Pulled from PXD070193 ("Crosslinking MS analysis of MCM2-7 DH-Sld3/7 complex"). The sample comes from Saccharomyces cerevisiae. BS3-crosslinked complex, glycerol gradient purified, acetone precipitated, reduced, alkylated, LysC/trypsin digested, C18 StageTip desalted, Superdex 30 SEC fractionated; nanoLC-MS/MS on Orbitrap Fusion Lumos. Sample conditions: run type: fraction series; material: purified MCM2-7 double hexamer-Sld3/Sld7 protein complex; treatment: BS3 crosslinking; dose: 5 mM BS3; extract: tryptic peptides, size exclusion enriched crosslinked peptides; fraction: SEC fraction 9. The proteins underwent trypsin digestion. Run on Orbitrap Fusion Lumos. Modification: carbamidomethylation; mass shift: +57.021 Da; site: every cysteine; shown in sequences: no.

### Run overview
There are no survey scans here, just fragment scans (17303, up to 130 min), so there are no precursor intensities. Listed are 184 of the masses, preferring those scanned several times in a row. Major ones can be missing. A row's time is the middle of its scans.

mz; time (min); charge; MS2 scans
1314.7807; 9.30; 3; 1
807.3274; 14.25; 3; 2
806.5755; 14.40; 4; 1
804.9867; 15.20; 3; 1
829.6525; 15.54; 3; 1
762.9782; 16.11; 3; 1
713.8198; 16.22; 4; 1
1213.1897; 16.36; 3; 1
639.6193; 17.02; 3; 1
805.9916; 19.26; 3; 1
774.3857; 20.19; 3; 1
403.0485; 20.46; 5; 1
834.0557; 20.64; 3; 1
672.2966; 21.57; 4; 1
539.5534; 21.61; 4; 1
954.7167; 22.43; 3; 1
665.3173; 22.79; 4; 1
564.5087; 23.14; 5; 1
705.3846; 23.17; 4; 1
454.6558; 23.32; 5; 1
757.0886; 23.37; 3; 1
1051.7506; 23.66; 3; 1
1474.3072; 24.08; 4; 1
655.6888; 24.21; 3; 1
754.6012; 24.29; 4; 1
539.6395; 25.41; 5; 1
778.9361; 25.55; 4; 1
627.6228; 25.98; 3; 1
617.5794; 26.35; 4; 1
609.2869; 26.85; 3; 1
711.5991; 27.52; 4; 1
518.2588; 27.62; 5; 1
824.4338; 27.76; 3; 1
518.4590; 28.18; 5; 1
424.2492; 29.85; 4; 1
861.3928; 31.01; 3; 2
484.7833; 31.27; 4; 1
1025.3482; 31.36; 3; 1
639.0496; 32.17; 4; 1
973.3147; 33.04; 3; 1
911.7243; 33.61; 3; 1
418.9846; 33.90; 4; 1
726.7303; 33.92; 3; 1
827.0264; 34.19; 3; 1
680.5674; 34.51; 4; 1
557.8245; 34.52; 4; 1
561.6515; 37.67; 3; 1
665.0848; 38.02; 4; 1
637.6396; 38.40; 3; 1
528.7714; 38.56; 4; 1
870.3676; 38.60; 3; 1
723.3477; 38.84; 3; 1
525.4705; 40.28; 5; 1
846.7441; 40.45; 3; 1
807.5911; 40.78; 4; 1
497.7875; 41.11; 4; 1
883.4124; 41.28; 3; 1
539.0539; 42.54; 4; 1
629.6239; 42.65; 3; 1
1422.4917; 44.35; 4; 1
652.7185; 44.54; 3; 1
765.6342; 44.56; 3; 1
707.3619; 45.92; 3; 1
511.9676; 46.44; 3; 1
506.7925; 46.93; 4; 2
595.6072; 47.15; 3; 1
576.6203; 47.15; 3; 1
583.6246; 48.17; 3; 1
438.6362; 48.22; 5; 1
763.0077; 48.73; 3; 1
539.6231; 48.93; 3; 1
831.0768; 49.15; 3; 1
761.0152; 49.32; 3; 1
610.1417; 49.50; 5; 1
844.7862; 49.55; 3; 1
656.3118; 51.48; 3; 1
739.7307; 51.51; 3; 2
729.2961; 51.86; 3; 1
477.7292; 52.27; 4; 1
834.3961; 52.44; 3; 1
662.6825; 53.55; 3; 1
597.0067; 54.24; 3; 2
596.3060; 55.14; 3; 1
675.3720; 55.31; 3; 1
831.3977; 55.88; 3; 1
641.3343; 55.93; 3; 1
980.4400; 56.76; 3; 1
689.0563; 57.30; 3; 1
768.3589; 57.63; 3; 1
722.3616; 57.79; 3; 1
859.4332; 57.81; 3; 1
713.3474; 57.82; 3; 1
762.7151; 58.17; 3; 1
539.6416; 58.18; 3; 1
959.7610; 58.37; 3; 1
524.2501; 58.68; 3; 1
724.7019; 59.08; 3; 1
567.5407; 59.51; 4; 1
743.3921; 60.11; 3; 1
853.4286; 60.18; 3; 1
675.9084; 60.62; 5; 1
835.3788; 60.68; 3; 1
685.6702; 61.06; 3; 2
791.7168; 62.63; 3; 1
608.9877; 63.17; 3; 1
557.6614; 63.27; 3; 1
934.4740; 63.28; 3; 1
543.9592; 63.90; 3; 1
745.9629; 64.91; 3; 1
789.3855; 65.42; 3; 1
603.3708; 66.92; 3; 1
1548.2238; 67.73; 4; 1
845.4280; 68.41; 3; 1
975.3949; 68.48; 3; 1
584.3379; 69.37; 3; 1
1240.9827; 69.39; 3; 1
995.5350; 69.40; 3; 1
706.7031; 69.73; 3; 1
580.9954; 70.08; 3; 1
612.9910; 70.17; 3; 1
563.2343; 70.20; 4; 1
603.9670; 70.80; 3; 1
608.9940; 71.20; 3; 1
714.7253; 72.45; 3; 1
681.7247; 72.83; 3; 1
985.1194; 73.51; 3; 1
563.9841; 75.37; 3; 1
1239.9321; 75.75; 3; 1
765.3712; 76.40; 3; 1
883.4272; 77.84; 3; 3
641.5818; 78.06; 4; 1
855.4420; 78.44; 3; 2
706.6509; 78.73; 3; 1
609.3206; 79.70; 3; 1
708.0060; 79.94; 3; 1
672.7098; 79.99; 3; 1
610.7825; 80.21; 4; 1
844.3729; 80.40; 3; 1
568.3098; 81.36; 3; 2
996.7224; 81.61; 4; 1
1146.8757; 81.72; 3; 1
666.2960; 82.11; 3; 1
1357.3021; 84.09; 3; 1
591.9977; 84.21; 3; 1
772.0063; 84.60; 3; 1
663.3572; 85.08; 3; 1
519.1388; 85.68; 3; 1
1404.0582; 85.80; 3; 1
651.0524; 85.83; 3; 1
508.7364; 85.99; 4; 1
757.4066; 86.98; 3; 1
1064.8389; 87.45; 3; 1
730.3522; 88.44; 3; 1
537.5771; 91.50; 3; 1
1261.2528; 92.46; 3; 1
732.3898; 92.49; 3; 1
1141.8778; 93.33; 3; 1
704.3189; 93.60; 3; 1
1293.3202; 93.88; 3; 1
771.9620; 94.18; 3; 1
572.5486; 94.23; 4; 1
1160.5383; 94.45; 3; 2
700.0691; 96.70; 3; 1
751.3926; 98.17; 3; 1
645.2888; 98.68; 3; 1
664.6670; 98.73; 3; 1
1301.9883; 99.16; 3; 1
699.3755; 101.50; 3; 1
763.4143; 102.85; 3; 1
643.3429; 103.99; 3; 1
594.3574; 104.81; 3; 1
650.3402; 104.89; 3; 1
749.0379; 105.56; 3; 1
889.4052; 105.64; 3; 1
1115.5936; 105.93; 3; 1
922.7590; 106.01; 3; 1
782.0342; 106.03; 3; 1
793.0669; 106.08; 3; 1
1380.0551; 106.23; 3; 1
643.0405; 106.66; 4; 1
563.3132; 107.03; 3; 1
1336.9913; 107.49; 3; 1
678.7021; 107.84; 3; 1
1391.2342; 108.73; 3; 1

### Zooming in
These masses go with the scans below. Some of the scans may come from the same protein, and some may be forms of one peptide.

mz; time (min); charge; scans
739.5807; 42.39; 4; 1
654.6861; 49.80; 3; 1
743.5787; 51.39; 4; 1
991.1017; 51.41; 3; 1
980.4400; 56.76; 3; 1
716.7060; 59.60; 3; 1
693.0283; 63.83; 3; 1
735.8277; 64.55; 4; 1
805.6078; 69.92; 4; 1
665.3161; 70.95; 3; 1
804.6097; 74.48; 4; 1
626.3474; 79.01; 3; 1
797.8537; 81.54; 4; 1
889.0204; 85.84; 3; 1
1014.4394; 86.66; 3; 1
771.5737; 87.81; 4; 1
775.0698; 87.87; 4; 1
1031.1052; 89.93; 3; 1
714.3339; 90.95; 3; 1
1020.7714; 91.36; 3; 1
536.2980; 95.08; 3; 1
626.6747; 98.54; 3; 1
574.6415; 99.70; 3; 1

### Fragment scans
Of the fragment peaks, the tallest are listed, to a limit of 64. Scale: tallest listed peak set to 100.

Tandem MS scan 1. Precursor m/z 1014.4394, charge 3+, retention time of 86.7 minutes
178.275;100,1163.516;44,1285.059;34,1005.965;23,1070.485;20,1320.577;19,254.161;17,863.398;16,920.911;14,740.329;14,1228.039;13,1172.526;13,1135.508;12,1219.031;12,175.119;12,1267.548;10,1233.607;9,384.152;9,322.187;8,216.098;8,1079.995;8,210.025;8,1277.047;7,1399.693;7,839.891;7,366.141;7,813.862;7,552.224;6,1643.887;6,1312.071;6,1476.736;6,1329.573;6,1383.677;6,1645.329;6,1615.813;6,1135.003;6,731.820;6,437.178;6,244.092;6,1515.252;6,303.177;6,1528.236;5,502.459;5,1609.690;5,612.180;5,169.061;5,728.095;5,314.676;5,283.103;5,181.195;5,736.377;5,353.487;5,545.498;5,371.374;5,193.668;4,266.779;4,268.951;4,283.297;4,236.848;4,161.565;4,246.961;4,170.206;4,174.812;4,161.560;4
Annotation: no ion series assigned
Likeliest peptide: no reliable match

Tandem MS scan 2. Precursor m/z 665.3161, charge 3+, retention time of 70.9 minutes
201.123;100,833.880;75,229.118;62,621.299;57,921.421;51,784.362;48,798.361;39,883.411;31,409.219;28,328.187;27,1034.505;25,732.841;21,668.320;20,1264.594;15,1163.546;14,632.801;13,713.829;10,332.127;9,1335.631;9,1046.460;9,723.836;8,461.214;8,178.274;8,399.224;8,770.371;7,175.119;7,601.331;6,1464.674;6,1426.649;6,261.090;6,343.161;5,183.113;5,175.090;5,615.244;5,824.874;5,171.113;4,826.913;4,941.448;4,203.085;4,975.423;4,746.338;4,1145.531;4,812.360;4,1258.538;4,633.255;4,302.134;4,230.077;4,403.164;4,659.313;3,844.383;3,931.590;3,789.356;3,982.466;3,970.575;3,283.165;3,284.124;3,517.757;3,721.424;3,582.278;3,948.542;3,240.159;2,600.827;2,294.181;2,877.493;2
Annotation: 171.11 internal VA, 175.09 internal AM-CO, 175.12 y1, 201.12 a2, 203.09 internal AM, 229.12 b2, 261.09 internal ME, 284.12 internal EAT-H2O, 302.13 internal EAT, 328.19 b3, 332.13 internal AME, 399.22 b4, 403.16 internal AMEA, 409.22 y3, 461.21 y7++, 517.76 y8++, 582.28 y9++, 621.30 y5, 632.80 y10++, 659.31 b6, 668.32 y11++, 723.84 y12-H2O++, 732.84 y12++, 784.36 y6, 789.36 y13-H2O++, 798.36 y13++, 824.87 y14-H2O++, 833.88 y14++, 883.41 y15++, 921.42 y7, 1034.51 y8, 1145.53 y9-H2O, 1163.55 y9, 1264.59 y10, 1335.63 y11, 1464.67 y12
Likeliest peptide: DLVAMEATELHYPDYAR
ID confidence: 99%
Source protein: DNA replication licensing factor MCM2 (MCM2, P29469)

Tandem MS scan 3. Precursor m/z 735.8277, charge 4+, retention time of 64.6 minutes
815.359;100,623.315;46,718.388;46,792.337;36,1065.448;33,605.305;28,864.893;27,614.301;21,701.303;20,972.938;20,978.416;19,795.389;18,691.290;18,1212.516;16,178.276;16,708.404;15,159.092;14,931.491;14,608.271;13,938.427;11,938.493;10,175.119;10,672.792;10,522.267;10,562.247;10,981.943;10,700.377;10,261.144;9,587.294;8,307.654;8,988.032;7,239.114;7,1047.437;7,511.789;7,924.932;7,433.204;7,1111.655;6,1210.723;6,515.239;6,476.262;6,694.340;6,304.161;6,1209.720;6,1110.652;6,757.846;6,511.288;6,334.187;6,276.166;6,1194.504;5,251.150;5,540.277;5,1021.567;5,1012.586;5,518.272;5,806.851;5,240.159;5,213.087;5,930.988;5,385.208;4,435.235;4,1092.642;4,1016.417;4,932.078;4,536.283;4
Annotation: 159.09 immonium W, 175.12 y1, 304.16 y2, 307.65 b5++, 385.21 internal GLDV, 433.20 y3, 515.24 b9++, 562.25 y4, 608.27 b11++, 614.30 b5, 672.79 b12++, 691.29 y5, 701.30 b13++, 757.85 b14++, 792.34 y6, 806.85 b15-NH3++, 815.36 b15++, 864.89 b16++, 938.43 b17++, 972.94 b18-H2O++, 978.42 y7, 981.94 b18++, 1047.44 y8-H2O, 1065.45 y8, 1194.50 y9-H2O, 1212.52 y9
Likeliest peptide: RREGN(+0.98)TANEGEEGLDVFSWTEEEER
ID confidence: 85%
Close rivals: none of these 15%
Source protein: DNA replication licensing factor MCM2 (MCM2, P29469)

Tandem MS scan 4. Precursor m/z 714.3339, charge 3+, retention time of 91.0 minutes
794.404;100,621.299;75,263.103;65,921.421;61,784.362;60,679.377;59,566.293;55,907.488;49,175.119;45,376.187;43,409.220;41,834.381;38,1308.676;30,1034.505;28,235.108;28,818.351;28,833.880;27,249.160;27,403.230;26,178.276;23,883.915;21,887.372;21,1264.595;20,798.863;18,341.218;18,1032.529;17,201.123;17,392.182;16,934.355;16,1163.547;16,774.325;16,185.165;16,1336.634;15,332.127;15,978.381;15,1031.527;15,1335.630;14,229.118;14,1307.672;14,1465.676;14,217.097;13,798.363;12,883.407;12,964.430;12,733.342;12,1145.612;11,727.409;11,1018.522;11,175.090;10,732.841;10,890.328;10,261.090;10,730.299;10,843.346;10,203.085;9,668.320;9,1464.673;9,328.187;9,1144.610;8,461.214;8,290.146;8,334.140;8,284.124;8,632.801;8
Against scan 2, the neutral mass is about 147.05 Da heavier. Shared peaks include that scan's y10++, y11, y11++, y12, y12++, y13++, y14++ and y15++.
Annotation: 175.09 internal AM-CO, 175.12 y1, 201.12 internal DL-CO, 203.09 internal AM, 229.12 internal DL, 235.11 a2, 261.09 internal ME, 263.10 b2, 328.19 internal DLV, 332.13 internal AME, 376.19 b3, 409.22 y3, 461.21 y7++, 621.30 y5, 632.80 y10++, 668.32 y11++, 732.84 y12++, 733.34 y12++ M+1, 784.36 y6, 798.36 y13++, 798.86 y13++ M+1, 833.88 y14++, 834.38 y14++ M+1, 883.41 y15++, 883.92 y15++ M+1, 921.42 y7, 1034.51 y8, 1163.55 y9, 1264.60 y10, 1335.63 y11, 1336.63 y11 M+1, 1464.67 y12, 1465.68 y12 M+1
Likeliest peptide: FDLVAMEATELHYPDYAR
ID confidence: 90%
Source protein: DNA replication licensing factor MCM2 (MCM2, P29469)

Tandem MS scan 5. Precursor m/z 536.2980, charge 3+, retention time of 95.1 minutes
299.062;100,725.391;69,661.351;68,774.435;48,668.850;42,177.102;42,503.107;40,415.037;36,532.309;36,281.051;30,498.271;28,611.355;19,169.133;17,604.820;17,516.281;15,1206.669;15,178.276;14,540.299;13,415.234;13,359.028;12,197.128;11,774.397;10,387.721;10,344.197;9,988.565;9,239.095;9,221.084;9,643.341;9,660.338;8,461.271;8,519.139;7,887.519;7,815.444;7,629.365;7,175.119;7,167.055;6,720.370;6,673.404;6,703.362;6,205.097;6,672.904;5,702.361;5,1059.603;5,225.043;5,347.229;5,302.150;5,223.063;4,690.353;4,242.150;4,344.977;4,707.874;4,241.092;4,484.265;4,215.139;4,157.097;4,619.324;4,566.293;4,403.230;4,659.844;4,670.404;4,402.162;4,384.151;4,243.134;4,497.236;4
Annotation: 177.10 a2, 205.10 b2, 302.15 b3, 344.20 internal FPV, 347.23 y3, 387.72 y7++, 402.16 internal EANS, 415.23 internal PVFA, 461.27 y4, 516.28 internal PVFAT, 532.31 y5, 619.32 b6, 629.37 internal PVFATI, 643.34 y6-H2O, 661.35 y6, 702.36 b7-H2O, 720.37 b7, 774.44 y7, 815.44 b8-H2O, 887.52 y8, 988.57 y9, 1059.60 y10, 1206.67 y11
Likeliest peptide: GFPVFATIIEANSIK
ID confidence: 99%
Source protein: DNA replication licensing factor MCM2 (MCM2, P29469)

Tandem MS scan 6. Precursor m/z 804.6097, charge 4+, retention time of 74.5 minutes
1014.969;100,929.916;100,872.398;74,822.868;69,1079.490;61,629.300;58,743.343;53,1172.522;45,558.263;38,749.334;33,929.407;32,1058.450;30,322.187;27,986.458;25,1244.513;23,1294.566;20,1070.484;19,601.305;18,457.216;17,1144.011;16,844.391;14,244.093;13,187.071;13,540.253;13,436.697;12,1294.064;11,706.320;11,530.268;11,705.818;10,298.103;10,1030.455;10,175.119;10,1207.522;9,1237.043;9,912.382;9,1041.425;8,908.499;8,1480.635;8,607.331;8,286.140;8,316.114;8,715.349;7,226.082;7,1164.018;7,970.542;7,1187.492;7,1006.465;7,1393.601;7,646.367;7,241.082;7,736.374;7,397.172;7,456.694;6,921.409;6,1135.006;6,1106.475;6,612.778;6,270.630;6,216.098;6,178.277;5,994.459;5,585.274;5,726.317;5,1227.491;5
Annotation: 175.12 y1, 187.07 internal EG, 216.10 internal NT, 226.08 internal NE-H2O, 244.09 internal NE, 270.63 b5-H2O++, 286.14 internal GLD, 298.10 internal EGE-H2O, 316.11 internal EGE, 322.19 y2, 436.70 b8++, 456.69 b9-NH3++, 457.22 b4, 530.27 a5, 540.25 b5-H2O, 558.26 b5, 601.31 a6, 607.33 y4, 612.78 y9++, 629.30 b6, 705.82 y10++, 706.32 y10++ M+1, 715.35 a7, 726.32 b7-NH3, 736.37 y5, 743.34 b7, 749.33 y11++, 822.87 y12++, 912.38 b9-NH3, 921.41 y14-NH3++, 929.41 b9, 929.92 y14++, 986.46 y15++, 994.46 y7, 1006.47 y16-NH3++, 1014.97 y16++, 1030.46 a10, 1041.43 b10-NH3, 1058.45 b10, 1070.48 y17-H2O++, 1079.49 y17++, 1106.48 y8-NH3, 1135.01 y18-H2O++, 1144.01 y18++, 1164.02 y19-NH3++, 1172.52 y19++, 1187.49 b11, 1207.52 y9-NH3, 1227.49 b12-NH3, 1237.04 y20++, 1244.51 b12, 1294.06 y21++, 1294.57 y21++ M+1, 1393.60 y10-NH3, 1480.64 y11-NH3
Likeliest peptide: REGNTANEGEEGLDVFSWTEEEEREFR
ID confidence: 99%
Source protein: DNA replication licensing factor MCM2 (MCM2, P29469)

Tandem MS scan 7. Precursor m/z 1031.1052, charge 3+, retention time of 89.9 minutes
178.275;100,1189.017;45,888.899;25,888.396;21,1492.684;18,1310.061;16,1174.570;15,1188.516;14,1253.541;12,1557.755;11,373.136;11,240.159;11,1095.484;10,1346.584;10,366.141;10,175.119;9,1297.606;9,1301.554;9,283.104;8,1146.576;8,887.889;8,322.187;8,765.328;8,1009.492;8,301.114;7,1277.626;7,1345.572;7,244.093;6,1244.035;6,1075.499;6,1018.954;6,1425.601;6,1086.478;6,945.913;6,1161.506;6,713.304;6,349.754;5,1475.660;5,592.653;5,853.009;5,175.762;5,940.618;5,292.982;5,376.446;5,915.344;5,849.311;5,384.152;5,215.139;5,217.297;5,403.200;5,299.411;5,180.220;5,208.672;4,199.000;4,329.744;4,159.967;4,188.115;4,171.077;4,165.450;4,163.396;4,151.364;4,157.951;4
Annotation: 175.12 y1, 283.10 b3-H2O, 301.11 b3, 322.19 y2, 373.14 internal GEEG, 384.15 b4-H2O, 713.30 y10-NH3++, 765.33 y11++, 888.40 y13++, 888.90 y13++ M+1, 945.91 y14++, 1086.48 y17-H2O++, 1095.48 y17++, 1188.52 y19++, 1244.04 y20-H2O++, 1301.55 y21-NH3++, 1310.06 y21++, 1345.57 y22++, 1425.60 y10-NH3
Likeliest peptide: EGNTANEGEEGLDVFSW(+31.99)TEEEEREFR
ID confidence: 35%
Close rivals: none of these 65%
Source protein: DNA replication licensing factor MCM2 (MCM2, P29469), if the peptide is right

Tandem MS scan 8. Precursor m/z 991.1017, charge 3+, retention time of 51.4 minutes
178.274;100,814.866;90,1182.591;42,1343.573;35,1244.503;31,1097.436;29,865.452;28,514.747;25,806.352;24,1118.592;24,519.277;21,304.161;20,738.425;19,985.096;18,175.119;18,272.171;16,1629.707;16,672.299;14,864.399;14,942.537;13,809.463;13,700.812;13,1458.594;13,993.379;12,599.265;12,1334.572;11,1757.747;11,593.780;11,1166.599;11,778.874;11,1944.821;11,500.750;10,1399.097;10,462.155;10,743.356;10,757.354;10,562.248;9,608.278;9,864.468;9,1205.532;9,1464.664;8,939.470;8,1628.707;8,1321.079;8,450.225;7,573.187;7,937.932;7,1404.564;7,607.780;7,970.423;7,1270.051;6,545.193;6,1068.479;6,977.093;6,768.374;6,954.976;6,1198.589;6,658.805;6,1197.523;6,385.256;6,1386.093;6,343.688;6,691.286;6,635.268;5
Against scan 3, the neutral mass is about 31.00 Da heavier. Shared peaks include that scan's y1, y2, y4 and y5.
Annotation: 175.12 y1, 304.16 y2, 450.23 b8++, 514.75 b9++, 562.25 y4, 599.27 b11-NH3++, 607.78 b11++, 608.28 b11++ M+1, 672.30 b12++, 691.29 y5, 700.81 b13++, 757.35 b14++, 768.37 b7-NH3, 806.35 b15-NH3++, 814.87 b15++, 864.40 b16++, 937.93 b17++, 985.10 prec-H2O+++, 993.38 y7-NH3, 1068.48 b10-NH3, 1097.44 y8, 1197.52 b11-NH3, 1205.53 b21++, 1244.50 y9, 1270.05 b22++, 1334.57 b23++, 1399.10 b24++, 1458.59 y11, 1757.75 y14
Likeliest peptide: RREGNTANEGEEGLDVFSW(+31.99)TEEEER
ID confidence: 85%
Close rivals: none of these 15%
Source protein: DNA replication licensing factor MCM2 (MCM2, P29469)

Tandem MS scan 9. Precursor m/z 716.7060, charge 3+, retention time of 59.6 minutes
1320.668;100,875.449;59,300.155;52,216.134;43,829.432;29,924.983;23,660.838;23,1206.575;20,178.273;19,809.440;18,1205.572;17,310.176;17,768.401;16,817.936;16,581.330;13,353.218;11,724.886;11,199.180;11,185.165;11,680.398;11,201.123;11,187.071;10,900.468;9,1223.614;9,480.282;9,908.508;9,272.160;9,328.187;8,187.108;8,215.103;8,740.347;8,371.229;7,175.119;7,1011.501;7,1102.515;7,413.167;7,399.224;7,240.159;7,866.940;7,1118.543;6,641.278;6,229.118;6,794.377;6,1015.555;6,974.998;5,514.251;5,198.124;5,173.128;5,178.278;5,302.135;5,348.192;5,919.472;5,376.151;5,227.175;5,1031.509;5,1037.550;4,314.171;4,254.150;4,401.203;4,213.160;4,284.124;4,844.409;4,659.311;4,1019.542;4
Annotation: 173.13 internal VT-CO, 185.17 internal LV-CO, 187.07 b2, 187.11 internal VS, 198.12 internal SK-H2O, 201.12 internal VT, 213.16 internal LV, 215.10 internal VD, 216.13 internal SK, 229.12 internal DL, 272.16 a3, 284.12 internal PGE, 300.16 b3, 302.14 internal DVS, 310.18 y2, 314.17 internal VDV, 328.19 internal DLV, 371.23 a4, 399.22 b4, 401.20 internal VDVS, 413.17 internal PGEE, 480.28 y4, 514.25 b5, 581.33 y5, 641.28 internal PGEEVE, 660.84 y12++, 680.40 y6, 724.89 y13++, 768.40 y14++, 809.44 y7, 817.94 y15++, 866.94 y16-NH3++, 875.45 y16++, 908.51 y8, 924.98 y17++, 1019.54 y9-H2O, 1037.55 y9, 1223.61 y11, 1320.67 y12
Likeliest peptide: ADLVDVSKPGEEVEVTGIYK
ID confidence: 99%
Source protein: DNA replication licensing factor MCM2 (MCM2, P29469)

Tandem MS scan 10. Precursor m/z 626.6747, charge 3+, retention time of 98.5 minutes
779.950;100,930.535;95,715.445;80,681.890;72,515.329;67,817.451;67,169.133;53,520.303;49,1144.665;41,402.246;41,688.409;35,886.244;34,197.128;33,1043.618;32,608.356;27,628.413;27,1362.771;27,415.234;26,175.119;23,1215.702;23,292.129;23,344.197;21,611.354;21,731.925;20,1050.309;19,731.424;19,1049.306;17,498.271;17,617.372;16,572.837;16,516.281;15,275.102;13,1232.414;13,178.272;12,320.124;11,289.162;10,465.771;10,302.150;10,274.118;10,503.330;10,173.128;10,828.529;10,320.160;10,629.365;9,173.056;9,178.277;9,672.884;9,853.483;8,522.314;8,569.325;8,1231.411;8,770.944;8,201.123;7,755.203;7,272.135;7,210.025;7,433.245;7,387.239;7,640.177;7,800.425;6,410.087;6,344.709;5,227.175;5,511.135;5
Annotation: 169.13 internal PV-CO, 173.06 b2, 173.13 internal SI-CO, 175.12 y1, 197.13 internal PV, 201.12 internal SI, 227.18 internal II, 292.13 a3, 302.15 internal GFP, 320.12 b3, 320.16 internal FAT, 344.20 internal FPV, 344.71 y6++, 415.23 internal PVFA, 433.25 internal FATI, 465.77 y8++, 503.33 y4, 516.28 internal PVFAT, 520.30 y14+++, 522.31 y9++, 569.33 y15+++, 572.84 y10++, 608.36 y11++, 617.37 y5, 629.37 internal PVFATI, 672.88 y12-H2O++, 681.89 y12++, 688.41 y6, 731.42 y13++, 731.93 y13++ M+1, 770.94 y14-H2O++, 779.95 y14++, 800.43 y7-NH3, 817.45 y7, 853.48 y15++, 930.54 y8, 1043.62 y9, 1144.67 y10, 1215.70 y11, 1362.77 y12
Likeliest peptide: N(+0.98)GFPVFATIIEANSIKR
ID confidence: 95%
Source protein: DNA replication licensing factor MCM2 (MCM2, P29469)

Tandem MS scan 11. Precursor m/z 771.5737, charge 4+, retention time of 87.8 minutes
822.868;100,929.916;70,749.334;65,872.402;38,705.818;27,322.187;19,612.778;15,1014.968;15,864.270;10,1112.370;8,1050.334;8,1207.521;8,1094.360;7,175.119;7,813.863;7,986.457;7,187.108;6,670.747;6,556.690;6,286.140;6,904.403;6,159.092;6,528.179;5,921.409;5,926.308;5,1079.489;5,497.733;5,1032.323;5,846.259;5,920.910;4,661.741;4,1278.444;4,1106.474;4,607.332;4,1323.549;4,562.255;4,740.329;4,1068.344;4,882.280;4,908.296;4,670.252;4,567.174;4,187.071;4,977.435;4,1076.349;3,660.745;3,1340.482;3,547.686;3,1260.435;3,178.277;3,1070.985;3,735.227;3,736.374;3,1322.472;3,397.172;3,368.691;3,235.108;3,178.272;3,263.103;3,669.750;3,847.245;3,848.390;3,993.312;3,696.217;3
Against scan 6, the neutral mass is about 132.14 Da lighter. The peaks in common include scan 6's y9++, y10++, y11++, y12++, y14++, y15++, y16++ and y17++. Shifted by that mass: that scan's b10 to 926.31 (b9 here), b12 to 1112.37 (b11 here).
Annotation: 159.09 immonium W, 175.12 y1, 187.07 b2, 235.11 internal FS, 286.14 internal GLD, 322.19 y2, 368.69 y5++, 497.73 y7++, 562.26 y8++, 607.33 y4, 612.78 y9++, 705.82 y10++, 736.37 y5, 740.33 y11-H2O++, 749.33 y11++, 813.86 y12-H2O++, 822.87 y12++, 848.39 y6-NH3, 872.40 y13++, 908.30 b9-H2O, 920.91 y14-H2O++, 921.41 y14-NH3++, 926.31 b9, 929.92 y14++, 977.44 y7-NH3, 986.46 y15++, 1014.97 y16++, 1070.99 y17-NH3++, 1079.49 y17++, 1094.36 b11-H2O, 1106.47 y8-NH3, 1112.37 b11, 1207.52 y9-NH3, 1322.47 b13-H2O, 1340.48 b13
Likeliest peptide: EGNTANEGEEGLDVFSWTEEEEREFR and an aluminium ion in place of three protons (+23.958 Da), position not fixed by the fragments
ID confidence: 90%
Source protein: DNA replication licensing factor MCM2 (MCM2, P29469)

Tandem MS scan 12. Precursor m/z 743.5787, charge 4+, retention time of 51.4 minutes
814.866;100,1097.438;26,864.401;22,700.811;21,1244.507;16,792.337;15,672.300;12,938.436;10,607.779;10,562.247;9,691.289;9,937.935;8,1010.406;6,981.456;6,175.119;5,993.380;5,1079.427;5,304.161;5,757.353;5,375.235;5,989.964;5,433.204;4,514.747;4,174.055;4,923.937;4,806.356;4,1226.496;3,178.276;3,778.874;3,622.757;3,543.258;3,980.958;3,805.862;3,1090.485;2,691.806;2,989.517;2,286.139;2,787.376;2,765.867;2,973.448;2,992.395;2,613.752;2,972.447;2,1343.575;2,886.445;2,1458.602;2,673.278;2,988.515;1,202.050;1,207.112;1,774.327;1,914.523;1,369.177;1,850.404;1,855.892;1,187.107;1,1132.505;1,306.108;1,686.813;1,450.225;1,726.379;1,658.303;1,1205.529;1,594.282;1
Same neutral mass as scan 8, in a different charge state and at about the same time. Recurring here: scan 8's b21++, y1, y2, y4, y5, y8, y9 and y11.
Annotation: 175.12 y1, 286.14 internal GLD, 304.16 y2, 306.11 internal SW(+31.99), 433.20 y3, 450.23 b8++, 514.75 b9++, 543.26 b10++, 562.25 y4, 607.78 b11++, 613.75 y9-H2O++, 622.76 y9++, 672.30 b12++, 673.28 y5-H2O, 691.29 y5, 691.81 b13-H2O++, 700.81 b13++, 757.35 b14++, 774.33 y6-H2O, 792.34 y6, 805.86 b15-H2O++, 806.36 b15-NH3++, 814.87 b15++, 855.89 b16-NH3++, 864.40 b16++, 937.94 b17++, 938.44 b17++ M+1, 972.45 b18-H2O++, 981.46 b18++, 992.40 y7-H2O, 993.38 y7-NH3, 1010.41 y7, 1079.43 y8-H2O, 1090.49 b19++, 1097.44 y8, 1132.51 b20-NH3++, 1205.53 b21++, 1226.50 y9-H2O, 1244.51 y9, 1458.60 y11
Likeliest peptide: RREGNTANEGEEGLDVFSW(+31.99)TEEEER
ID confidence: 90%
Source protein: DNA replication licensing factor MCM2 (MCM2, P29469)

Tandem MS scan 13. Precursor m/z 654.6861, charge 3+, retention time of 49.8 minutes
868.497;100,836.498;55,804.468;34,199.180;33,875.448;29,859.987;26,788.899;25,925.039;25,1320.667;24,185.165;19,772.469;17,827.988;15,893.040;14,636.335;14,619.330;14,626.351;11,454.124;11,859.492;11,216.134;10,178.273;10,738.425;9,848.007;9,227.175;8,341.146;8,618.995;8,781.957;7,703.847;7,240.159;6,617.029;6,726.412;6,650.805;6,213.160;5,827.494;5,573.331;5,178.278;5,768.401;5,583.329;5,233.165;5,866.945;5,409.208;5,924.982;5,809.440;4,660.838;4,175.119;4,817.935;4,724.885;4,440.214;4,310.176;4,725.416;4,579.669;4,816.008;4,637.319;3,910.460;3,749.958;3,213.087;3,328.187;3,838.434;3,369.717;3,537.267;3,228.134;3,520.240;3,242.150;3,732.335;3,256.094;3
Compared with scan 9, the neutral mass is about 186.06 Da lighter. The peaks in common include that scan's y7, y12, y12++, y13++, y14++, y15++, y16++ and y17++. Moved by the same mass: scan 9's b4 to 213.16 (b2 here), b5 to 328.19 (b3 here).
Annotation: 185.17 a2, 213.16 b2, 310.18 y2, 328.19 b3, 660.84 y12++, 724.89 y13++, 768.40 y14++, 809.44 y7, 817.94 y15++, 875.45 y16++, 924.98 y17++, 1320.67 y12
Likeliest peptide: LVDVSKPGEEVEVTGIYK
ID confidence: 90%
Source protein: DNA replication licensing factor MCM2 (MCM2, P29469)

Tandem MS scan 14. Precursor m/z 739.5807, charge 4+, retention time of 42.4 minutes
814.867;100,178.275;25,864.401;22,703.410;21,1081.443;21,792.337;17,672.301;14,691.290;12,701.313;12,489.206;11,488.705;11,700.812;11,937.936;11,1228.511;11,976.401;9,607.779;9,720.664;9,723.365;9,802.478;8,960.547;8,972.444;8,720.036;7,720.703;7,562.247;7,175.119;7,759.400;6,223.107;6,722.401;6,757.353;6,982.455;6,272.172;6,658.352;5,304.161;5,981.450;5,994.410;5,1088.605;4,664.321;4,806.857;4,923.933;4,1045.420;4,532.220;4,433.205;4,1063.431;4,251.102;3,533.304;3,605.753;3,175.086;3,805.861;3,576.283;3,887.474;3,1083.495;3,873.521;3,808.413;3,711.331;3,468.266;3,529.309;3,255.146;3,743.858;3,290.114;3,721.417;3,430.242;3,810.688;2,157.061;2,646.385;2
Relative to scan 3, the neutral mass is about 15.01 Da heavier. Shared peaks include that scan's y1, y2, y3, y4, y5 and y6.
Annotation: 175.12 y1, 290.11 internal SW(+15.99), 304.16 y2, 433.21 y3, 488.71 y7-H2O++, 489.21 y7-H2O++ M+1, 532.22 y8-H2O++, 562.25 y4, 605.75 y9-H2O++, 607.78 b11++, 672.30 b12++, 691.29 y5, 700.81 b13++, 701.31 b13++ M+1, 757.35 b14++, 792.34 y6, 805.86 b15-H2O++, 806.86 y13++, 814.87 b15++, 864.40 b16++, 937.94 b17++, 972.44 b18-H2O++, 976.40 y7-H2O, 981.45 b18++, 994.41 y7, 1063.43 y8-H2O, 1081.44 y8, 1228.51 y9
Likeliest peptide: RREGNTANEGEEGLDVFSW(+15.99)TEEEER
ID confidence: 90%
Source protein: DNA replication licensing factor MCM2 (MCM2, P29469)

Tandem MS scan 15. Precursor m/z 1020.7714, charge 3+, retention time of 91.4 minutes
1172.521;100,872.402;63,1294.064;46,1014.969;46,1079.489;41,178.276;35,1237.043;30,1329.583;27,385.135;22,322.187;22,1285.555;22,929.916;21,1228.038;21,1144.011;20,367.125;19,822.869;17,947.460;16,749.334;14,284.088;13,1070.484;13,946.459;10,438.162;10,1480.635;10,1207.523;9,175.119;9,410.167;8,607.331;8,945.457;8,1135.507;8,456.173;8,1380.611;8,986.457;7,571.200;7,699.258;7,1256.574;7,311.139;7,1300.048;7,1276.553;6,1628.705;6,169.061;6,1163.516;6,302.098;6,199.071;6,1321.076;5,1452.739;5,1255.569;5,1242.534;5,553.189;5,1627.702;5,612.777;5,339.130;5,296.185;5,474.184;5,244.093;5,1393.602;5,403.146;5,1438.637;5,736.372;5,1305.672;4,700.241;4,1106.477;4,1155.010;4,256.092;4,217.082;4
Against scan 11, this peptide measures about 22.97 Da lighter. Shared peaks include scan 11's y9++, y11++, y12++, y13++, y14++, y15++, y16++ and y17++.
Annotation: 169.06 b2-H2O, 175.12 y1, 199.07 internal N(+0.98)T-H2O, 217.08 internal N(+0.98)T, 244.09 internal NE, 284.09 b3-H2O, 302.10 b3, 322.19 y2, 385.14 b4-H2O, 403.15 b4, 456.17 b5-H2O, 474.18 b5, 571.20 b6-NH3, 607.33 y4, 612.78 y9++, 699.26 b7-H2O, 700.24 b7-NH3, 736.37 y5, 749.33 y11++, 822.87 y12++, 872.40 y13++, 929.92 y14++, 986.46 y15++, 1014.97 y16++, 1070.48 y17-H2O++, 1079.49 y17++, 1106.48 y8-NH3, 1135.51 y18-NH3++, 1144.01 y18++, 1163.52 y19-H2O++, 1172.52 y19++, 1207.52 y9-NH3, 1228.04 y20-H2O++, 1237.04 y20++, 1285.56 y21-NH3++, 1294.06 y21++, 1321.08 y22-NH3++, 1329.58 y22++, 1393.60 y10-NH3, 1480.64 y11-NH3, 1627.70 y12-NH3, 1628.71 y12-NH3 M+1
Likeliest peptide: EGN(+0.98)TANEGEEGLDVFSWTEEEEREFR
ID confidence: 98%
Source protein: DNA replication licensing factor MCM2 (MCM2, P29469)

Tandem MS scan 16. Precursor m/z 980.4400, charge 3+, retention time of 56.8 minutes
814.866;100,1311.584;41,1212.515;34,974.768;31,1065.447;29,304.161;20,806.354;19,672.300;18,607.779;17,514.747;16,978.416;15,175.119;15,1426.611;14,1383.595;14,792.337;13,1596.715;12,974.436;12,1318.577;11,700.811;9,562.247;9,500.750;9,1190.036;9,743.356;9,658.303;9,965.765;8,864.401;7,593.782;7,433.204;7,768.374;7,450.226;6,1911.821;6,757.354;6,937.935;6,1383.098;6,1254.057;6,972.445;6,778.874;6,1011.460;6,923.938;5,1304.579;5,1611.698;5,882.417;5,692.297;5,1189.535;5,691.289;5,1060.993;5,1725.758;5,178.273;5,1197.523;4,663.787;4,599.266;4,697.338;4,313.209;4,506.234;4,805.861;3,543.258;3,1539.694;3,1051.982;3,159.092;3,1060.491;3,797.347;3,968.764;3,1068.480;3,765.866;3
Relative to scan 3, the neutral mass is about 0.98 Da lighter. The peaks in common include scan 3's y2, y3, y4, y5, y6, y7, y8 and y9. Moved by the same mass, divided by the ion's charge: that scan's b9++ to 514.75, b11++ to 607.78, b12++ to 672.30, b13++ to 700.81, b14++ to 757.35.
Annotation: 159.09 immonium W, 175.12 y1, 304.16 y2, 313.21 b2, 433.20 y3, 450.23 b8++, 506.23 b9-NH3++, 514.75 b9++, 543.26 b10++, 562.25 y4, 599.27 b11-NH3++, 607.78 b11++, 663.79 b12-NH3++, 672.30 b12++, 691.29 y5, 692.30 b13-NH3++, 697.34 b6-NH3, 700.81 b13++, 757.35 b14++, 768.37 b7-NH3, 792.34 y6, 805.86 b15-H2O++, 806.35 b15-NH3++, 814.87 b15++, 864.40 b16++, 882.42 b8-NH3, 937.94 b17++, 972.45 b18-H2O++, 974.44 prec-H2O+++, 974.77 prec-NH3+++, 978.42 y7, 1011.46 b9-NH3, 1065.45 y8, 1068.48 b10-NH3, 1189.54 b21++, 1190.04 b21++ M+1, 1197.52 b11-NH3, 1212.52 y9, 1254.06 b22++, 1311.58 y10, 1318.58 b23++, 1383.10 b24++, 1383.60 b13-NH3, 1426.61 y11, 1539.69 y12, 1596.72 y13, 1611.70 b15-NH3, 1725.76 y14, 1911.82 y16
Likeliest peptide: RREGNTANEGEEGLDVFSWTEEEER
ID confidence: 99%
Source protein: DNA replication licensing factor MCM2 (MCM2, P29469)

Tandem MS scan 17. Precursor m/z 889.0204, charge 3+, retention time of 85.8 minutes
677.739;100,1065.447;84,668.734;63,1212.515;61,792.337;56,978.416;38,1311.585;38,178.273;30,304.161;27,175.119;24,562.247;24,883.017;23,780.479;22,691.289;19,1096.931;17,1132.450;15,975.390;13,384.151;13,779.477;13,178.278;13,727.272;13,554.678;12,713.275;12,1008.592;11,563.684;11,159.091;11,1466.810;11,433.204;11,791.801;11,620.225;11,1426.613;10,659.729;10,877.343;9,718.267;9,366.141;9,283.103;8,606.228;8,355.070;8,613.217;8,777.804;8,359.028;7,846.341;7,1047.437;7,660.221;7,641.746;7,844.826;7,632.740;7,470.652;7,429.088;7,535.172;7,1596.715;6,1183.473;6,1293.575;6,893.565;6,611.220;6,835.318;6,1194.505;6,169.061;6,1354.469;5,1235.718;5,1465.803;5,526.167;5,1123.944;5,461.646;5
Compared with scan 16, this peptide measures about 274.26 Da lighter. Recurring here: scan 16's y5, y6, y7, y8, y9, y10, y11 and y13.
Annotation: 159.09 immonium W, 169.06 b2-H2O, 175.12 y1, 283.10 b3-H2O, 304.16 y2, 384.15 b4-H2O, 433.20 y3, 562.25 y4, 691.29 y5, 792.34 y6, 883.02 prec-H2O+++, 978.42 y7, 1047.44 y8-H2O, 1065.45 y8, 1096.93 y18++, 1123.94 y19-NH3++, 1132.45 y19++, 1194.51 y9-H2O, 1212.52 y9, 1293.58 y10-H2O, 1311.59 y10, 1354.47 b13, 1426.61 y11, 1596.72 y13
Likeliest peptide: EGNTANEGEEGLDVFSWTEEEER + a calcium ion in place of two protons (+37.947 Da) (site open)
ID confidence: 90%
Source protein: DNA replication licensing factor MCM2 (MCM2, P29469)

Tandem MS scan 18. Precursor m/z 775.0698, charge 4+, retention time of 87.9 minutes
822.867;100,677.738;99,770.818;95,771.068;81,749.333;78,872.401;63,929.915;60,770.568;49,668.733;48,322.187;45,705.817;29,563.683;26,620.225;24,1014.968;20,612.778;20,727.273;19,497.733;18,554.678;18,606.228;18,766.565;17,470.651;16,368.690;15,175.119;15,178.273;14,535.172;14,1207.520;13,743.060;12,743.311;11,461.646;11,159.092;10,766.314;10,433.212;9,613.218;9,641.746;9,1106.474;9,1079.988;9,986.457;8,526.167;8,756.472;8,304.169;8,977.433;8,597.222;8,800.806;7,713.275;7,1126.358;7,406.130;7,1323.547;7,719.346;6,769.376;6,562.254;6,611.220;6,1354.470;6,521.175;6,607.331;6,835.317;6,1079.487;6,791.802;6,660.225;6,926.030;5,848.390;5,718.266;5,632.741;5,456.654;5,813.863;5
Relative to scan 11, the neutral mass is about 13.98 Da heavier. Recurring here: scan 11's y10++, y11++, y12++, y13++, y14++, y15++, y16++ and y17++. Shifted by that mass: that scan's b11 to 1126.36, b13 to 1354.47.
Annotation: 159.09 immonium W, 175.12 y1, 304.17 y4++, 322.19 y2, 368.69 y5++, 433.21 y6++, 497.73 y7++, 562.25 y8++, 607.33 y4, 612.78 y9++, 705.82 y10++, 719.35 y5-NH3, 749.33 y11++, 770.57 prec-H2O++++, 770.82 prec-NH3++++, 771.07 prec-NH3++++ M+1, 813.86 y12-H2O++, 822.87 y12++, 848.39 y6-NH3, 872.40 y13++, 929.92 y14++, 977.43 y7-NH3, 986.46 y15++, 1014.97 y16++, 1079.49 y17++, 1079.99 y17++ M+1, 1106.47 y8-NH3, 1126.36 b11, 1207.52 y9-NH3, 1354.47 b13
Likeliest peptide: EGNTANEGEEGLDVFSWTEEEEREFR + a calcium ion in place of two protons (+37.947 Da) (site open)
ID confidence: 90%
Source protein: DNA replication licensing factor MCM2 (MCM2, P29469)

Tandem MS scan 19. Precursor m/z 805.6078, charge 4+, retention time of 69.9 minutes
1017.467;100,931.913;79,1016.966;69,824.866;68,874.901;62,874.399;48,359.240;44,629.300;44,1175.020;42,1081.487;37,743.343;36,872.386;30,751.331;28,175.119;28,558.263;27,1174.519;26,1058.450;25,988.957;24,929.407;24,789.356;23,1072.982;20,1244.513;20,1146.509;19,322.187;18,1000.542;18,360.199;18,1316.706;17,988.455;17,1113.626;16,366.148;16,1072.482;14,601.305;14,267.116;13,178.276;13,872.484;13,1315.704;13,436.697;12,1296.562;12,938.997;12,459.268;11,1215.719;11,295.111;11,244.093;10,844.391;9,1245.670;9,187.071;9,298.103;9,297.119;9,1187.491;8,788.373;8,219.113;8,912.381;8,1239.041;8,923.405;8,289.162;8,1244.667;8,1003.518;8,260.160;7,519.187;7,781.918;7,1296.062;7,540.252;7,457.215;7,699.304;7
Against scan 6, the neutral mass is about 3.99 Da heavier. Recurring here: scan 6's b7, b8++, b9, b10, b11, b12, y1 and y2. Shifted by that mass, divided by the ion's charge: scan 6's y11++ to 751.33, y12++ to 824.87, y14++ to 931.91, y15++ to 988.46, y16++ to 1016.97.
Annotation: 175.12 y1, 187.07 internal EG, 244.09 internal NE, 322.19 y2, 436.70 b8++, 457.22 b4, 540.25 b5-H2O, 558.26 b5, 601.31 a6, 629.30 b6, 699.30 y10-NH3++, 743.34 b7, 751.33 y11++, 824.87 y12++, 844.39 a8, 872.39 b8, 874.40 y13++, 874.90 y13++ M+1, 912.38 b9-NH3, 923.41 y14-NH3++, 929.41 b9, 931.91 y14++, 988.46 y15++, 988.96 y15++ M+1, 1016.97 y16++, 1017.47 y16++ M+1, 1058.45 b10, 1072.48 y17-H2O++, 1072.98 y17-NH3++, 1081.49 y17++, 1174.52 y19++, 1175.02 y19++ M+1, 1187.49 b11, 1239.04 y20++, 1244.51 b12, 1296.06 y21++, 1296.56 y21++ M+1
Likeliest peptide: REGNTANEGEEGLDVFSW(+3.99)TEEEEREFR
ID confidence: 75%
Close rivals: none of these 25%
Source protein: DNA replication licensing factor MCM2 (MCM2, P29469), if the peptide is right

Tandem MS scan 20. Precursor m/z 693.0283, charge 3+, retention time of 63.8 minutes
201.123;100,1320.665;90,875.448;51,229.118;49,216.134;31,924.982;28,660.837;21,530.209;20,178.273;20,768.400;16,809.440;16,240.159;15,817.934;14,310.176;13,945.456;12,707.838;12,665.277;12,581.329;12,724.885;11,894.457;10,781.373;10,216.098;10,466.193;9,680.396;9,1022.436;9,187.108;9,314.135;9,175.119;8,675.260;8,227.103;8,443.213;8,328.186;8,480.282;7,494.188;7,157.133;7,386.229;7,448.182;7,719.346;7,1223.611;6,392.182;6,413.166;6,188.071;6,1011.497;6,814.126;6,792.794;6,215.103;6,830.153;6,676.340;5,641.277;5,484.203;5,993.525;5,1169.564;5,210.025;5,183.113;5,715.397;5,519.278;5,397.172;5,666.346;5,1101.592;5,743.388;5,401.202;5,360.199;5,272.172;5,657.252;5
Compared with scan 9, the neutral mass is about 71.03 Da lighter. Recurring here: that scan's y11, y12, y12++, y13++, y14++, y15++, y16++ and y17++. Shifted by that mass: scan 9's b3 to 229.12 (b2 here), b4 to 328.19 (b3 here), b5 to 443.21 (b4 here).
Annotation: 187.11 internal VS, 201.12 a2, 215.10 internal VD, 216.13 internal SK, 229.12 b2, 310.18 y2, 328.19 b3, 401.20 internal VDVS, 413.17 internal PGEE, 443.21 b4, 480.28 y4, 519.28 y9++, 581.33 y5, 641.28 internal PGEEVE, 660.84 y12++, 680.40 y6, 724.89 y13++, 768.40 y14++, 809.44 y7, 817.93 y15++, 875.45 y16++, 894.46 b9-NH3, 924.98 y17++, 1169.56 b11, 1223.61 y11, 1320.67 y12
Likeliest peptide: DLVDVSKPGEEVEVTGIYK
ID confidence: 99%
Source protein: DNA replication licensing factor MCM2 (MCM2, P29469)

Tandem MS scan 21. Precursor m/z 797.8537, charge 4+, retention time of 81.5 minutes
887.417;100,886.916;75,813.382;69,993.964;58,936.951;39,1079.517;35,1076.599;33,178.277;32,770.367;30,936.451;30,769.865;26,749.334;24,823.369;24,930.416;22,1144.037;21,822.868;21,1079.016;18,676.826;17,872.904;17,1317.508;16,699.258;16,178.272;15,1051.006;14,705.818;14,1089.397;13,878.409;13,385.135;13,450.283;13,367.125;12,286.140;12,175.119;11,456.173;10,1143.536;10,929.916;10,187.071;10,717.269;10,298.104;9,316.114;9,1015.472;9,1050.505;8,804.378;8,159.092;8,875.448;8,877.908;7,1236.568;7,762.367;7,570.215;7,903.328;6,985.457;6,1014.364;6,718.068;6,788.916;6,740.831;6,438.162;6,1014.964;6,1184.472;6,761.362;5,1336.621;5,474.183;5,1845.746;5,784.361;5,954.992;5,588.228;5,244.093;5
Against scan 15, this peptide measures about 128.09 Da heavier. Recurring here: that scan's b5. Moved by the same mass, divided by the ion's charge: scan 15's y2 to 450.28 (y3 here), y9++ to 676.83 (y10++ here), y11++ to 813.38 (y12++ here), y12++ to 886.92 (y13++ here), y13++ to 936.45 (y14++ here).
Annotation: 159.09 immonium W, 187.07 b2, 244.09 internal NE, 286.14 internal GLD, 298.10 internal EGE-H2O, 316.11 internal EGE, 385.14 b4-H2O, 450.28 y3, 456.17 b5-H2O, 474.18 b5, 570.22 b6-H2O, 588.23 b6, 676.83 y10++, 699.26 b7-H2O, 717.27 b7, 769.87 y11++, 770.37 y11++ M+1, 804.38 y12-H2O++, 813.38 y12++, 877.91 y13-H2O++, 878.41 y13-NH3++, 886.92 y13++, 887.42 y13++ M+1, 903.33 b9, 936.45 y14++, 936.95 y14++ M+1, 985.46 y15-NH3++, 993.96 y15++, 1014.36 b10-H2O, 1050.51 y16++, 1051.01 y16++ M+1, 1079.02 y17++, 1079.52 y17++ M+1, 1089.40 b11, 1143.54 y18++, 1144.04 y18++ M+1, 1184.47 b12-H2O, 1236.57 y20++, 1317.51 b13
Likeliest peptide: EGN(+0.98)TANEGEEGLDVFSWTEEEEREFRK
ID confidence: 95%
Source protein: DNA replication licensing factor MCM2 (MCM2, P29469)

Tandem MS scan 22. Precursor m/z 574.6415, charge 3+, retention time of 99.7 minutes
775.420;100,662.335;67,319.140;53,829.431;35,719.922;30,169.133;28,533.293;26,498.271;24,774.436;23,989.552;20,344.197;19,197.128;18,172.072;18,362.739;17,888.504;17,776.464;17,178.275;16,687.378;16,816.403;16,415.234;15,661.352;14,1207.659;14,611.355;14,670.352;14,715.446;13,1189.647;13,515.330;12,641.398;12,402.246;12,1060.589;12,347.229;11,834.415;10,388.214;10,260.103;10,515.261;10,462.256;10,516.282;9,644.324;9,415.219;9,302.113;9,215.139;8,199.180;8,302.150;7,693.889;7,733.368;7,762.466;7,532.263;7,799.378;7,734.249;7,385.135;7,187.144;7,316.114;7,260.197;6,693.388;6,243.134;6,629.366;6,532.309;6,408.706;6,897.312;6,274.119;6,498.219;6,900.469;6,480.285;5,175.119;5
Annotation: 169.13 internal PV-CO, 172.07 b2, 187.14 internal TI-CO, 197.13 internal PV, 215.14 internal TI, 243.13 internal IE, 260.20 y2, 302.11 b3-NH3, 302.15 internal GFP, 316.11 internal EAN(+0.98), 319.14 b3, 344.20 internal FPV, 347.23 y3, 388.21 y7++, 415.23 internal PVFA, 462.26 y4, 515.26 b5, 516.28 internal PVFAT, 533.29 y5, 629.37 internal PVFATI, 644.32 b6-H2O, 662.34 b6, 693.39 y13-H2O++, 693.89 y13-H2O++ M+1, 733.37 b7, 775.42 y7, 816.40 b8-H2O, 834.42 b8, 888.50 y8, 989.55 y9, 1060.59 b10, 1207.66 y11
Likeliest peptide: NGFPVFATIIEAN(+0.98)SIK
ID confidence: 99%
Source protein: DNA replication licensing factor MCM2 (MCM2, P29469)

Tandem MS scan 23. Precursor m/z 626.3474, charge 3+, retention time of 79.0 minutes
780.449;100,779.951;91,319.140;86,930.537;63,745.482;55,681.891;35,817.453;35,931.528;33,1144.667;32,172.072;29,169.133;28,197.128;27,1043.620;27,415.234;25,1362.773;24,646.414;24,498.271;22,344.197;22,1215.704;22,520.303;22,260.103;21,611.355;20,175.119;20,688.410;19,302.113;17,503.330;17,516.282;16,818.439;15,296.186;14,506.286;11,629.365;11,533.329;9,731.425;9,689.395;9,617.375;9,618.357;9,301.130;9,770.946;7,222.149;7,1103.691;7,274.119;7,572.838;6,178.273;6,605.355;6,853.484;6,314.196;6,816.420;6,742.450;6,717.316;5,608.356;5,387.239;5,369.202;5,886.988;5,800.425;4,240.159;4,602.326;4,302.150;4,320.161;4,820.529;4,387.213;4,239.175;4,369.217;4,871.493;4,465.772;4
Against scan 10, this peptide measures about 0.98 Da lighter. Recurring here: that scan's y11, y11++, y12, y12++, y13++, y14++, y14+++ and y15++. Moved by the same mass: that scan's b2 to 172.07, b3 to 319.14.
Annotation: 169.13 internal PV-CO, 172.07 b2, 175.12 y1, 197.13 internal PV, 301.13 b3-H2O, 302.11 b3-NH3, 302.15 internal GFP, 319.14 b3, 320.16 internal FAT, 344.20 internal FPV, 415.23 internal PVFA, 465.77 y8++, 503.33 y4, 516.28 internal PVFAT, 520.30 y14+++, 572.84 y10++, 608.36 y11++, 617.38 y5, 629.37 internal PVFATI, 681.89 y12++, 688.41 y6, 731.43 y13++, 770.95 y14-H2O++, 779.95 y14++, 780.45 y14++ M+1, 800.43 y7-NH3, 817.45 y7, 853.48 y15++, 930.54 y8, 1043.62 y9, 1144.67 y10, 1215.70 y11, 1362.77 y12
Likeliest peptide: NGFPVFATIIEANSIKR
ID confidence: 99%
Source protein: DNA replication licensing factor MCM2 (MCM2, P29469)

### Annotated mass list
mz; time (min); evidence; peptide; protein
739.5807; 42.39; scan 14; RREGNTANEGEEGLDVFSW(+15.99)TEEEER; MCM2
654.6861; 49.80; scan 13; LVDVSKPGEEVEVTGIYK; MCM2
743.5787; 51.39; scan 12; RREGNTANEGEEGLDVFSW(+31.99)TEEEER; MCM2
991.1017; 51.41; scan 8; RREGNTANEGEEGLDVFSW(+31.99)TEEEER; MCM2
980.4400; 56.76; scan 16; RREGNTANEGEEGLDVFSWTEEEER; MCM2
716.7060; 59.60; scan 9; ADLVDVSKPGEEVEVTGIYK; MCM2
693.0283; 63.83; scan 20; DLVDVSKPGEEVEVTGIYK; MCM2
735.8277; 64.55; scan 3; RREGN(+0.98)TANEGEEGLDVFSWTEEEER; MCM2
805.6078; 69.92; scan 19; REGNTANEGEEGLDVFSW(+3.99)TEEEEREFR (uncertain); MCM2, if the peptide is right
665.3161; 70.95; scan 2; DLVAMEATELHYPDYAR; MCM2
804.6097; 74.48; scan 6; REGNTANEGEEGLDVFSWTEEEEREFR; MCM2
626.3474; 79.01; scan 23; NGFPVFATIIEANSIKR; MCM2
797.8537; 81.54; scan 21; EGN(+0.98)TANEGEEGLDVFSWTEEEEREFRK; MCM2
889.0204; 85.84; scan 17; EGNTANEGEEGLDVFSWTEEEER with a calcium ion in place of two protons (+37.947 Da) (unlocalised); MCM2
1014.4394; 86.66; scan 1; unassigned; -
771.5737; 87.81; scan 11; EGNTANEGEEGLDVFSWTEEEEREFR, carrying an aluminium ion in place of three protons (+23.958 Da) at an undetermined site; MCM2
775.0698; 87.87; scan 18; EGNTANEGEEGLDVFSWTEEEEREFR with a calcium ion in place of two protons (+37.947 Da); the site is not settled; MCM2
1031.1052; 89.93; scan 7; EGNTANEGEEGLDVFSW(+31.99)TEEEEREFR (only a guess); MCM2, if the peptide is right
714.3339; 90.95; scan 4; FDLVAMEATELHYPDYAR; MCM2
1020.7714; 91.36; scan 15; EGN(+0.98)TANEGEEGLDVFSWTEEEEREFR; MCM2
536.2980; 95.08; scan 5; GFPVFATIIEANSIK; MCM2
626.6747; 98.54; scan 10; N(+0.98)GFPVFATIIEANSIKR; MCM2
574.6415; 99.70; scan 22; NGFPVFATIIEAN(+0.98)SIK; MCM2

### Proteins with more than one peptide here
- Scans 2, 3, 4, 5, 6, 8, 9, 10, 11, 12, 13, 14, 15, 16, 17, 18, 20, 21, 22 and 23: 13 peptides of DNA replication licensing factor MCM2 (MCM2, P29469). These scans cover residues 271-288, 412-431 and 442-486 of its 868 residues. Scans 7 and 19 may belong here too.